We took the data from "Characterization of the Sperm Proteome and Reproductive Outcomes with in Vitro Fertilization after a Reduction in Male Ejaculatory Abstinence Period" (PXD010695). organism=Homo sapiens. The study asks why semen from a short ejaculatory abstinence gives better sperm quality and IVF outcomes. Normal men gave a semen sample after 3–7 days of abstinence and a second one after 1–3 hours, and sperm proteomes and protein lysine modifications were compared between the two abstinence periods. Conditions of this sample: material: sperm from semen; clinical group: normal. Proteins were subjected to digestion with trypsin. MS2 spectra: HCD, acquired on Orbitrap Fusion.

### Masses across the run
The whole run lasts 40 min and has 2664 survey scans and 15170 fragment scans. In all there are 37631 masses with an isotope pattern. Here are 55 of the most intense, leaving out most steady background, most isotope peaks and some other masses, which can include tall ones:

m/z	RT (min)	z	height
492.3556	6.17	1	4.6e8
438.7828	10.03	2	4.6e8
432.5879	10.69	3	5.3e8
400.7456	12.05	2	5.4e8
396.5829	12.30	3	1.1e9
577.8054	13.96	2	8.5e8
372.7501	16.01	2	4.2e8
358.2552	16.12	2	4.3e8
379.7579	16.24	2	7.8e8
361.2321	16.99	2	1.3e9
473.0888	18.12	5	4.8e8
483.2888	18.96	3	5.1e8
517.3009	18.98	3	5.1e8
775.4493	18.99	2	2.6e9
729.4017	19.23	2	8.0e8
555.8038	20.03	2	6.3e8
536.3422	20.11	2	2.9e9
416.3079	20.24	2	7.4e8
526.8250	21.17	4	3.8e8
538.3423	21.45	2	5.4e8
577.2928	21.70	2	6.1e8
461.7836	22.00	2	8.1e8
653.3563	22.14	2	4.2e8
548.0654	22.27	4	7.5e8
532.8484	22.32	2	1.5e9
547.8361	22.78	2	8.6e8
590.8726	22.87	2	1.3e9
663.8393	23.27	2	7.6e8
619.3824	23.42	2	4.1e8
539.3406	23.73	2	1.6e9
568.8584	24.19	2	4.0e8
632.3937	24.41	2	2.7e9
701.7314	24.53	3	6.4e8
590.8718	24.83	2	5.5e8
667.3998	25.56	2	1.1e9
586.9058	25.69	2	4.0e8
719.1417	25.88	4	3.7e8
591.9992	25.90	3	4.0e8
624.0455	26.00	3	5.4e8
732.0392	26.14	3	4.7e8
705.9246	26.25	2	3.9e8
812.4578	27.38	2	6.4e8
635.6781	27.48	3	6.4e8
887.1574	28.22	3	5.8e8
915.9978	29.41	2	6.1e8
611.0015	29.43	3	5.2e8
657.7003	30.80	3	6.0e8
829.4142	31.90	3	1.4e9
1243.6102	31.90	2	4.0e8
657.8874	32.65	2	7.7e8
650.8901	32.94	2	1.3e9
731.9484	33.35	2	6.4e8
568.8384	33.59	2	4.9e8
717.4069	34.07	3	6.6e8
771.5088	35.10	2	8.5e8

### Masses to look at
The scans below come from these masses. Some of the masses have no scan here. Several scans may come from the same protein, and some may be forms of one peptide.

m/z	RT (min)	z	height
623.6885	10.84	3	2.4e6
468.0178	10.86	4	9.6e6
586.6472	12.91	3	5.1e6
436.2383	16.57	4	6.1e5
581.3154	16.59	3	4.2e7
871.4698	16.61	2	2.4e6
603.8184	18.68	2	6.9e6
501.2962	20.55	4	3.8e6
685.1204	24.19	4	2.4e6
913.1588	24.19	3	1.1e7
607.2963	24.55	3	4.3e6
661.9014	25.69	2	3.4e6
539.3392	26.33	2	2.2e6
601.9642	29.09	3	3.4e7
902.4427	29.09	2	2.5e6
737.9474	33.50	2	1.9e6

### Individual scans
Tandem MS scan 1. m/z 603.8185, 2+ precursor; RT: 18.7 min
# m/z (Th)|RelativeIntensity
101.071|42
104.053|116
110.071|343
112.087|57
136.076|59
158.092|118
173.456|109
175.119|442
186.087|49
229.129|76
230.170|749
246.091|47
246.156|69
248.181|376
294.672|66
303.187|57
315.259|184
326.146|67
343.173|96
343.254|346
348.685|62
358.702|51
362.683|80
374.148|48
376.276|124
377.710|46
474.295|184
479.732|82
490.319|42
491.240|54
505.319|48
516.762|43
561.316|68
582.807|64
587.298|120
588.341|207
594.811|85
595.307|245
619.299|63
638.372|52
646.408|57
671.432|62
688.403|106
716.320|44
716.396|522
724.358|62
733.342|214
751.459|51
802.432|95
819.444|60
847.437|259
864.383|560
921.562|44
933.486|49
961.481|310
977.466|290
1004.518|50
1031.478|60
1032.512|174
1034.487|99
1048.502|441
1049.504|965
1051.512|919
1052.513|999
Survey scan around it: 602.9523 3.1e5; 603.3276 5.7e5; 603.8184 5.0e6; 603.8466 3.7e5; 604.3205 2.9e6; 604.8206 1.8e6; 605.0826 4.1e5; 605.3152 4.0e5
Potential peptides:
* [TMT6plex]-LMNQMNAR 99%
Protein: Hydroxysteroid dehydrogenase-like protein 2 (HSDL2, Q6YN16)
Labelled peaks: {"imm. Q": 101.071, "imm. M": 104.053, "imm. R-NH3": 112.087, "y1-NH3": 158.092, "y1": 175.119, "y2-NH3": 229.129, "tag ion": 230.170, "y2": 246.156, "a1": 315.259, "y3-NH3": 343.173, "b1": 343.254, "internal MNQ": 374.148, "b2": 474.295, "y4": 491.240, "b3": 588.341, "prec-H2O++": 594.811, "prec-NH3++": 595.307, "y5": 619.299, "a4": 688.403, "y6-NH3": 716.320, "b4": 716.396, "y6": 733.342, "a5": 819.444, "b5": 847.437, "y7": 864.383, "a6": 933.486, "b6": 961.481, "a7": 1004.518, "b7": 1032.512}

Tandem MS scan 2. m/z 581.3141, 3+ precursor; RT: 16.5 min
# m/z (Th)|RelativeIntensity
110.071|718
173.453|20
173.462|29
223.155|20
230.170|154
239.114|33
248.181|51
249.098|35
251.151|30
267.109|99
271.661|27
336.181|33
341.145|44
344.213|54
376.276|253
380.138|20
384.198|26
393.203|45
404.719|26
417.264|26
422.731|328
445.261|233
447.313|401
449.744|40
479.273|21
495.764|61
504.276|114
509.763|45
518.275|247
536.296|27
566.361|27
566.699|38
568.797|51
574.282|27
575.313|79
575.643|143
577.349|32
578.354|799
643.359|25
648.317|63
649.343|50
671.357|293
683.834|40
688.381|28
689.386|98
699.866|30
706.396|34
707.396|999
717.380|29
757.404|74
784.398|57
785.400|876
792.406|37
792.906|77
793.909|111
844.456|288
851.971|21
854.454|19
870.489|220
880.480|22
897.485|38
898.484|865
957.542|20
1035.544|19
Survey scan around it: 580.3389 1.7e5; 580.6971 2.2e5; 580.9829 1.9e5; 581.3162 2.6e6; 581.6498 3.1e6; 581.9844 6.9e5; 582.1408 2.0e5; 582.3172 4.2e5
Potential peptides:
* [TMT6plex]-NTPENLHEMAK[TMT6plex] 99%
Protein: Endoribonuclease LACTB2 (LACTB2, Q53H82)
Labelled peaks: {"imm. H": 110.071, "internal LH-CO": 223.155, "tag ion": 230.170, "internal HE-CO": 239.114, "internal HE-H2O": 249.098, "internal LH": 251.151, "internal HE": 267.109, "internal PEN": 341.145, "b1": 344.213, "y1": 376.276, "a2": 417.264, "y5++": 422.731, "b2": 445.261, "y2": 447.313, "y6++": 479.273, "b7-NH3++": 509.763, "b7++": 518.275, "y7++": 536.296, "b8-NH3++": 574.282, "prec-H2O+++": 575.313, "prec-NH3+++": 575.643, "y3": 578.354, "a4": 643.359, "b9++": 648.317, "y9++": 649.343, "b4": 671.357, "b10++": 683.834, "y4-H2O": 689.386, "y10++": 699.866, "y4": 707.396, "a5": 757.404, "b5": 785.400, "y5": 844.456, "a6": 870.489, "b6-H2O": 880.480, "b6": 898.484, "y6": 957.542, "b7": 1035.544}

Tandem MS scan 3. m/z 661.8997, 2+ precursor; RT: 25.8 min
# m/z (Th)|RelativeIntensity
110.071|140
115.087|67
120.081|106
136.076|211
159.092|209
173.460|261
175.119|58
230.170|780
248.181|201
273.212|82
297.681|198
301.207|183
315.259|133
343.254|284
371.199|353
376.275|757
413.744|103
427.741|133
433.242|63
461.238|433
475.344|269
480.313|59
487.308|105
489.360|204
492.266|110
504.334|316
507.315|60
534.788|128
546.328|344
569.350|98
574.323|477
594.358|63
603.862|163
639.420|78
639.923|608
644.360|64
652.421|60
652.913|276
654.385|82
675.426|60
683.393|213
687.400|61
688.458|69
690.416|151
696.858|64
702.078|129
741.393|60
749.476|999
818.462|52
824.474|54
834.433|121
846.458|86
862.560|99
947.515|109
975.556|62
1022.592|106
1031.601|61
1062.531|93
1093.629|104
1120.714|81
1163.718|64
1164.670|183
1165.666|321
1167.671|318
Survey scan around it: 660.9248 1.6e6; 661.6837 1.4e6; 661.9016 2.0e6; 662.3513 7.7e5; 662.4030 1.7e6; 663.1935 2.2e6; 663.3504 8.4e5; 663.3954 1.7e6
Potential peptides:
* [TMT6plex]-AC[Carbamidomethyl]IPYLK[TMT6plex] 99%
Protein: Hydroxysteroid dehydrogenase-like protein 2 (HSDL2, Q6YN16)
Labelled peaks: {"imm. Y": 136.076, "tag ion": 230.170, "a1": 273.212, "b1": 301.207, "y1": 376.275, "a2": 433.242, "b2": 461.238, "y2": 489.360, "a3": 546.328, "b3": 574.323, "y3": 652.421, "y4": 749.476, "b5": 834.433, "y5": 862.560, "b6": 947.515, "y6": 1022.592}

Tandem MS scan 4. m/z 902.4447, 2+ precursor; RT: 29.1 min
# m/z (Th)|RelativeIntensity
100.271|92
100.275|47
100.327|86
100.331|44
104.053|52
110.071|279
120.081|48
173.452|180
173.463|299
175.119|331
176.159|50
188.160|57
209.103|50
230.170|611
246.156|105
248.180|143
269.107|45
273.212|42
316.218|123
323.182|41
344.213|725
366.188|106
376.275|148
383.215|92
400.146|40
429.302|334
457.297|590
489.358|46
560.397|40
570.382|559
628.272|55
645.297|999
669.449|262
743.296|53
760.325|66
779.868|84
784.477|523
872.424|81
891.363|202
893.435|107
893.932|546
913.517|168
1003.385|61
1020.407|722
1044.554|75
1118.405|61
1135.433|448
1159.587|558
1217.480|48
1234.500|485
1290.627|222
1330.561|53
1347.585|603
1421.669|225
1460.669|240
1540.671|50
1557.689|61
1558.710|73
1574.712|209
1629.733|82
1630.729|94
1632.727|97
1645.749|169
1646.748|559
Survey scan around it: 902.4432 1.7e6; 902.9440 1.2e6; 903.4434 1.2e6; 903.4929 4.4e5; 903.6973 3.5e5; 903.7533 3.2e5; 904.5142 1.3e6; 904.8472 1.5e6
Potential peptides:
* [TMT6plex]-NILVDEMDMMHAR 99%
Protein: IQ domain-containing protein N (IQCN, Q9H0B3)
Labelled peaks: {"imm. M": 104.053, "imm. H": 110.071, "y1": 175.119, "internal HA": 209.103, "tag ion": 230.170, "y2": 246.156, "internal MH": 269.107, "a1": 316.218, "b1": 344.213, "y3-NH3": 366.188, "y3": 383.215, "internal MMH": 400.146, "a2": 429.302, "b2": 457.297, "b3": 570.382, "y5-NH3": 628.272, "y5": 645.297, "b4": 669.449, "y6-NH3": 743.296, "y6": 760.325, "b11++": 779.868, "b5": 784.477, "y7": 891.363, "prec-H2O++": 893.435, "prec-NH3++": 893.932, "b6": 913.517, "y8-NH3": 1003.385, "y8": 1020.407, "b7": 1044.554, "y9-NH3": 1118.405, "y9": 1135.433, "b8": 1159.587, "y10-NH3": 1217.480, "y10": 1234.500, "b9": 1290.627, "y11-NH3": 1330.561, "y11": 1347.585, "b10": 1421.669, "y12": 1460.669}

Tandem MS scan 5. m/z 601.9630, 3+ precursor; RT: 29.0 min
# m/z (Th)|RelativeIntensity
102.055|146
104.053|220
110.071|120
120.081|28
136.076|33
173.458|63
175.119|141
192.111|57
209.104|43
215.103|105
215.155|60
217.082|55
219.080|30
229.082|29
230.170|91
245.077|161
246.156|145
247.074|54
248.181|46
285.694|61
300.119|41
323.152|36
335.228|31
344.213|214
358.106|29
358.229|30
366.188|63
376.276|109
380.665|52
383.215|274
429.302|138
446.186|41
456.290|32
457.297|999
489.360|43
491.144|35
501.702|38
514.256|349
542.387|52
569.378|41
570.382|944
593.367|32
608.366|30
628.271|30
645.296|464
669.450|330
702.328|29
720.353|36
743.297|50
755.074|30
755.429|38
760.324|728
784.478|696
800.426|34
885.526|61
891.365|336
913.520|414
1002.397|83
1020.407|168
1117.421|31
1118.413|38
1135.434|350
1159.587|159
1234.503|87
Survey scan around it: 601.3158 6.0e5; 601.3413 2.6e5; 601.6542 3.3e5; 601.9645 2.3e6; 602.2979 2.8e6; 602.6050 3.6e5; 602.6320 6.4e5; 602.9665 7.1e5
Same neutral mass as scan 4, at another charge and at about the same time. The peaks in common include that scan's y2, y3, y5, y6, y7, y8, y9 and y10.
Potential peptides:
* [TMT6plex]-NILVDEMDMMHAR 99%
Protein: IQ domain-containing protein N (IQCN, Q9H0B3)
Labelled peaks: {"imm. E": 102.055, "imm. M": 104.053, "imm. H": 110.071, "y1": 175.119, "y3++": 192.111, "internal HA": 209.104, "internal VD": 215.103, "internal DE-CO": 217.082, "internal MD-CO": 219.080, "tag ion": 230.170, "internal DE": 245.077, "y2": 246.156, "internal MD": 247.074, "y5++": 323.152, "b1": 344.213, "y3-NH3": 366.188, "y6++": 380.665, "y3": 383.215, "a2": 429.302, "y7++": 446.186, "b2": 457.297, "internal DEMD": 491.144, "y8-H2O++": 501.702, "y4": 514.256, "a3": 542.387, "b3": 570.382, "y5-NH3": 628.271, "y5": 645.296, "b4": 669.450, "y6-NH3": 743.297, "y6": 760.324, "b5": 784.478, "a6": 885.526, "y7": 891.365, "b6": 913.520, "y8-H2O": 1002.397, "y8": 1020.407, "y9-H2O": 1117.421, "y9-NH3": 1118.413, "y9": 1135.434, "b8": 1159.587, "y10": 1234.503}

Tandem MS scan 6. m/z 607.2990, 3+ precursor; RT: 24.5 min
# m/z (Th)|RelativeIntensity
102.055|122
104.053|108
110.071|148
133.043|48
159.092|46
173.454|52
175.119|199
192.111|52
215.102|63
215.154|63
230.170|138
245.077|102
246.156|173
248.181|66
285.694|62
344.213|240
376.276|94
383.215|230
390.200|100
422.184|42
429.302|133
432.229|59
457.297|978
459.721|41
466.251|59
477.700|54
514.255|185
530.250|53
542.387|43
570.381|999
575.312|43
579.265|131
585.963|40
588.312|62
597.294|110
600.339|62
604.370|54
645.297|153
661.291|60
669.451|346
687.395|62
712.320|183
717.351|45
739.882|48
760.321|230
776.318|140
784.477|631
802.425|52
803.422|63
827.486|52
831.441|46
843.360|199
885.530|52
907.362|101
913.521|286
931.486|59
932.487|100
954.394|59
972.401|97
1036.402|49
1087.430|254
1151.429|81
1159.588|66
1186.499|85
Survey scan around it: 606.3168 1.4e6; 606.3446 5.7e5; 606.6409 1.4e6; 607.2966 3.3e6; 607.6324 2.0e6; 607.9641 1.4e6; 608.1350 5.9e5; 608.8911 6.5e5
Potential peptides:
* [TMT6plex]-NILVDEMDM[Oxidation]MHAR 45%
* [TMT6plex]-NILVDEMDMM[Oxidation]HAR 25%
* [TMT6plex]-NILVDEM[Oxidation]DMMHAR 15%
Protein: IQ domain-containing protein N (IQCN, Q9H0B3)
Labelled peaks (first sequence): {"imm. E": 102.055, "imm. M": 104.053, "imm. H": 110.071, "y1": 175.119, "y3++": 192.111, "internal VD": 215.102, "tag ion": 230.170, "internal DE": 245.077, "y2": 246.156, "b1": 344.213, "y3": 383.215, "a2": 429.302, "b2": 457.297, "y4": 514.255, "a3": 542.387, "b3": 570.381, "prec-CH4SO+++": 585.963, "y5-CH4SO": 597.294, "y5": 661.291, "b4": 669.451, "y6-CH4SO": 712.320, "y6": 776.318, "b5": 784.477, "y7-CH4SO": 843.360, "a6": 885.530, "y7": 907.362, "b6": 913.521, "y8-CH4SO": 972.401, "y8": 1036.402, "y9-CH4SO": 1087.430, "y9": 1151.429, "b8": 1159.588, "y10-CH4SO": 1186.499}

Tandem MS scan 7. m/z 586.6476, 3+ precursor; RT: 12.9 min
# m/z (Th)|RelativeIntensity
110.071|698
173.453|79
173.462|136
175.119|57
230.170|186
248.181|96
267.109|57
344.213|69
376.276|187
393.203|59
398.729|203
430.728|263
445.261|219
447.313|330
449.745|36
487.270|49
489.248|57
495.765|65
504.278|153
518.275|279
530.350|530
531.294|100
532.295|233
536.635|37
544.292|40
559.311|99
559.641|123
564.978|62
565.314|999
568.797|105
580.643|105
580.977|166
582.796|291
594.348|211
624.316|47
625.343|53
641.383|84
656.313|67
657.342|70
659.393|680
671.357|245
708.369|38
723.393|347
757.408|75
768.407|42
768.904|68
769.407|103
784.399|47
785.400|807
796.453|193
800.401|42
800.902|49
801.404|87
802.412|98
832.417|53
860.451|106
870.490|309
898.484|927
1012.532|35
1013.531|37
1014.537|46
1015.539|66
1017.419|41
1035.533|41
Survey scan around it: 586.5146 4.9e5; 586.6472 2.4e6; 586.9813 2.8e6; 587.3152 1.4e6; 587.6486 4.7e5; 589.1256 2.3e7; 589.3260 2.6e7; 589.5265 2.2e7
Relative to scan 2, the neutral mass is about 16.00 Da heavier. The peaks in common include scan 2's b2, b4, b5, b6, b7, b7++, y1 and y2. Moved by the same mass, divided by the ion's charge: scan 2's b9++ to 656.313, y3 to 594.348, y4 to 723.393, y5 to 860.451, y5++ to 430.728.
Potential peptides:
* [TMT6plex]-NTPENLHEM[Oxidation]AK[TMT6plex] 99%
Protein: Endoribonuclease LACTB2 (LACTB2, Q53H82)
Labelled peaks: {"imm. H": 110.071, "tag ion": 230.170, "internal HE": 267.109, "b1": 344.213, "y1": 376.276, "y5-CH4SO++": 398.729, "y5++": 430.728, "b2": 445.261, "y2": 447.313, "y6++": 487.270, "b7++": 518.275, "y3-CH4SO": 530.350, "y7++": 544.292, "prec-CH4SO+++": 565.314, "prec-H2O+++": 580.643, "prec-NH3+++": 580.977, "b8++": 582.796, "y3": 594.348, "y9-CH4SO++": 625.343, "b9++": 656.313, "y9++": 657.342, "y4-CH4SO": 659.393, "b4": 671.357, "y4": 723.393, "a5": 757.408, "b5": 785.400, "y5-CH4SO": 796.453, "y5": 860.451, "a6": 870.490, "b6": 898.484, "b7": 1035.533}

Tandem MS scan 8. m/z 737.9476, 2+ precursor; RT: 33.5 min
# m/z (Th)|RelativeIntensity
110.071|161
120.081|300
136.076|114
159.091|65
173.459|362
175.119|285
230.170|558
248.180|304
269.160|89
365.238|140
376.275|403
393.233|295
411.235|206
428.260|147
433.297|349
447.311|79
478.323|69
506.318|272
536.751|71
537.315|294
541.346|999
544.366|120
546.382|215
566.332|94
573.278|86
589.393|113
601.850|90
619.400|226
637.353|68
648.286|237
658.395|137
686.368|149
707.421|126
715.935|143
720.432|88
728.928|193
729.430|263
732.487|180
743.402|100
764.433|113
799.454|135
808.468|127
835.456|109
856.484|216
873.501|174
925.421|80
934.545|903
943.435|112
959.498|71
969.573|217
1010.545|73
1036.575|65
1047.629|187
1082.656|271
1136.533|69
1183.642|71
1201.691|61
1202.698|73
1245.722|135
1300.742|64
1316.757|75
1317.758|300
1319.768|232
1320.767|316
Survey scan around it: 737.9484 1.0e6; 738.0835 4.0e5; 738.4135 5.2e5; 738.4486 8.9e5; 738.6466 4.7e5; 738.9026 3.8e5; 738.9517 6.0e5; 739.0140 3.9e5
Potential peptides:
* [TMT6plex]-YLLLSDLPGVR 99%
Protein: ATP synthase subunit s, mitochondrial (DMAC2L, Q99766)
Labelled peaks: {"imm. Y": 136.076, "y1": 175.119, "tag ion": 230.170, "a1": 365.238, "b1": 393.233, "y4-NH3": 411.235, "y4": 428.260, "a2": 478.323, "b2": 506.318, "y5": 541.346, "b3": 619.400, "prec-NH3++": 729.430, "b4": 732.487, "y7": 743.402, "y8": 856.484, "b6": 934.545, "y9": 969.573, "b7": 1047.629, "y10": 1082.656, "b9": 1201.691, "b9 isotope": 1202.698}

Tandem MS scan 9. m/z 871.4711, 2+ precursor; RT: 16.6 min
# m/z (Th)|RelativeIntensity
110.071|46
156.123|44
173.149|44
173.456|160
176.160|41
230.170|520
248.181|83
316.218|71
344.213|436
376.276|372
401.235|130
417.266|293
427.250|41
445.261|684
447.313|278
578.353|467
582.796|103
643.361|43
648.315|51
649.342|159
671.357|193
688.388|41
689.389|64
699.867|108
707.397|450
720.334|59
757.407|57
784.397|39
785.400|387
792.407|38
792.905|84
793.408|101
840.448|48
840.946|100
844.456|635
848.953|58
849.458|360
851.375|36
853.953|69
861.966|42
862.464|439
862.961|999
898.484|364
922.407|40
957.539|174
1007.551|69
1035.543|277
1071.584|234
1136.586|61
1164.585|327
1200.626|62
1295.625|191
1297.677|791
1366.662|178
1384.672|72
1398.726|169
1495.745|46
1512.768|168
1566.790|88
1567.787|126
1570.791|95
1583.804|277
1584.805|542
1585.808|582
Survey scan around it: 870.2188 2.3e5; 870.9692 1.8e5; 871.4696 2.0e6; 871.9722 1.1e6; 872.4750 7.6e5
The same neutral mass as scan 2, at another charge and at about the same time. The peaks in common include scan 2's y1, y2, y3, y4, y5, y6, y9++ and y10++.
Potential peptides:
* [TMT6plex]-NTPENLHEMAK[TMT6plex] 99%
Protein: Endoribonuclease LACTB2 (LACTB2, Q53H82)
Labelled peaks: {"imm. H": 110.071, "tag ion": 230.170, "a1": 316.218, "b1": 344.213, "y1": 376.276, "a2": 417.266, "b2-H2O": 427.250, "b2": 445.261, "y2": 447.313, "y3": 578.353, "b8++": 582.796, "a4": 643.361, "b9++": 648.315, "y9++": 649.342, "b4": 671.357, "y4-H2O": 689.389, "y10++": 699.867, "y4": 707.397, "internal PENLHE": 720.334, "a5": 757.407, "b5": 785.400, "y5": 844.456, "prec-H2O++": 862.464, "prec-NH3++": 862.961, "b6": 898.484, "y6": 957.539, "a7": 1007.551, "b7": 1035.543, "y7": 1071.584, "a8": 1136.586, "b8": 1164.585, "y8": 1200.626, "b9": 1295.625, "y9": 1297.677, "b10": 1366.662, "y10": 1398.726}

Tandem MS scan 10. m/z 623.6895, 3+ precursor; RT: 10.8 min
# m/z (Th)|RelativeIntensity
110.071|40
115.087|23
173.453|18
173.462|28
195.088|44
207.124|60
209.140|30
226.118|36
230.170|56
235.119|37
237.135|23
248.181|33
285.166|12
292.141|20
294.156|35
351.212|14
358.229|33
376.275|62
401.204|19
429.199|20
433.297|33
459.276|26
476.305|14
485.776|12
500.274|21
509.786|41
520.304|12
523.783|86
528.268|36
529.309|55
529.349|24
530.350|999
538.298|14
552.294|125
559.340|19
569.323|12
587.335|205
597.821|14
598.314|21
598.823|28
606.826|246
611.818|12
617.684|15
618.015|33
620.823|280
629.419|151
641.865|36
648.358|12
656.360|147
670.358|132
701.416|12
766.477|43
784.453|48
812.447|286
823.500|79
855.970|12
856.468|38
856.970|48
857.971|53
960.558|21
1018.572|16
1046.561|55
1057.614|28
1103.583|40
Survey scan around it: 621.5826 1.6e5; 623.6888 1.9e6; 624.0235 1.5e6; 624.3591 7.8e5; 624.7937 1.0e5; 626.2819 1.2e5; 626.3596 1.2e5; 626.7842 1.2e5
Potential peptides:
* [TMT6plex]-QTQPQPHGHVPGK[TMT6plex] 99%
Protein: IQ domain-containing protein N (IQCN, Q9H0B3)
Labelled peaks: {"imm. H": 110.071, "internal HG": 195.088, "internal PH-CO": 207.124, "internal HV-CO": 209.140, "internal QP": 226.118, "tag ion": 230.170, "internal PH": 235.119, "internal HV": 237.135, "internal PHG": 292.141, "internal GHV": 294.156, "b1": 358.229, "y1": 376.275, "internal PHGH": 429.199, "y2": 433.297, "b2": 459.276, "b7++": 523.783, "internal PHGHV": 528.268, "y8++": 529.309, "y3": 530.350, "b8++": 552.294, "a3": 559.340, "b3-H2O": 569.323, "b3": 587.335, "b9-H2O++": 611.818, "prec-H2O+++": 617.684, "prec-NH3+++": 618.015, "b9++": 620.823, "y4": 629.419, "y10++": 641.865, "b10++": 670.358, "y5": 766.477, "a5": 784.453, "b5": 812.447, "y6": 823.500, "y7": 960.558, "b7": 1046.561, "y8": 1057.614, "b8": 1103.583}

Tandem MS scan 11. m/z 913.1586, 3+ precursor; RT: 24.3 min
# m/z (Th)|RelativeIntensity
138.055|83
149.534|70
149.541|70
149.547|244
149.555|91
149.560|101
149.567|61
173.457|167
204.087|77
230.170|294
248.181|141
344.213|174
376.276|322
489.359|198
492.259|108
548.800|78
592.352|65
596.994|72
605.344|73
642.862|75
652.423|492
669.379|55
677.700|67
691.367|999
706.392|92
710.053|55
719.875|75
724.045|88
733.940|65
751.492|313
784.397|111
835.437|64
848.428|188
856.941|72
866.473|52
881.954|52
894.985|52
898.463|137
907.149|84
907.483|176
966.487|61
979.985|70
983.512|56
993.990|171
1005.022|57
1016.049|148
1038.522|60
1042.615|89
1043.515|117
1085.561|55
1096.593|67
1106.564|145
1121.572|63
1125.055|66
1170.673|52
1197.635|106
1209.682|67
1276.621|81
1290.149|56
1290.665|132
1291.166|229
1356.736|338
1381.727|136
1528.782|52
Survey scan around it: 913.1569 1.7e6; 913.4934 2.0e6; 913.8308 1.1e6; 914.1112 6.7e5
Potential peptides:
* [TMT6plex]-NPQREEIIGN[Deamidated]GEQQYVYLK[TMT6plex] 99%
Protein: Endoribonuclease LACTB2 (LACTB2, Q53H82)
Labelled peaks: {"tag ion": 230.170, "b1": 344.213, "y1": 376.276, "y2": 489.359, "b6++": 492.259, "b7++": 548.800, "b8++": 605.344, "y3": 652.423, "b10++": 691.367, "b11++": 719.875, "y4": 751.492, "b12++": 784.397, "b13++": 848.428, "prec-H2O+++": 907.149, "prec-NH3+++": 907.483, "b6-NH3": 966.487, "b6": 983.512, "b15++": 993.990, "y6": 1042.615, "b16++": 1043.515, "b7": 1096.593, "b17++": 1125.055, "y7": 1170.673, "y18++": 1197.635, "b8": 1209.682, "y9": 1356.736, "b10": 1381.727, "y11": 1528.782}

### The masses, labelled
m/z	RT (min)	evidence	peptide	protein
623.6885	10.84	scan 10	[TMT6plex]-QTQPQPHGHVPGK[TMT6plex]	IQCN
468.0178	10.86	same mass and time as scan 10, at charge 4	[TMT6plex]-QTQPQPHGHVPGK[TMT6plex]	IQCN
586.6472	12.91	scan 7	[TMT6plex]-NTPENLHEM[Oxidation]AK[TMT6plex]	LACTB2
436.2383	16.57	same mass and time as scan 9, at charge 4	[TMT6plex]-NTPENLHEMAK[TMT6plex]	LACTB2
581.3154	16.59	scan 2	[TMT6plex]-NTPENLHEMAK[TMT6plex]	LACTB2
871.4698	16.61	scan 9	[TMT6plex]-NTPENLHEMAK[TMT6plex]	LACTB2
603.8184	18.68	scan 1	[TMT6plex]-LMNQMNAR	HSDL2
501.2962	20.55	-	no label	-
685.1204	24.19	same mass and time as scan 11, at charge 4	[TMT6plex]-NPQREEIIGN[Deamidated]GEQQYVYLK[TMT6plex]	LACTB2
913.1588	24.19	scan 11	[TMT6plex]-NPQREEIIGN[Deamidated]GEQQYVYLK[TMT6plex]	LACTB2
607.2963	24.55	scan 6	[TMT6plex]-NILVDEMDM[Oxidation]MHAR (site uncertain)	IQCN
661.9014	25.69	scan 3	[TMT6plex]-AC[Carbamidomethyl]IPYLK[TMT6plex]	HSDL2
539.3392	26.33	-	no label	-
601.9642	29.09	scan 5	[TMT6plex]-NILVDEMDMMHAR	IQCN
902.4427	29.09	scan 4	[TMT6plex]-NILVDEMDMMHAR	IQCN
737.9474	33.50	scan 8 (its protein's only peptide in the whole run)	[TMT6plex]-YLLLSDLPGVR	DMAC2L (rests on one peptide)

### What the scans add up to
- Scans 1 and 3: 2 peptides of Hydroxysteroid dehydrogenase-like protein 2 (HSDL2, Q6YN16). These scans cover residues 135-141 and 410-417 of its 418 residues.
- Scans 2, 7, 9 and 11: 2 peptides of Endoribonuclease LACTB2 (LACTB2, Q53H82). These scans cover residues 107-125 and 248-258 of its 288 residues.
- Scans 4, 5, 6 and 10: 2 peptides of IQ domain-containing protein N (IQCN, Q9H0B3). These scans cover residues 93-105 and 803-815 of its 1180 residues.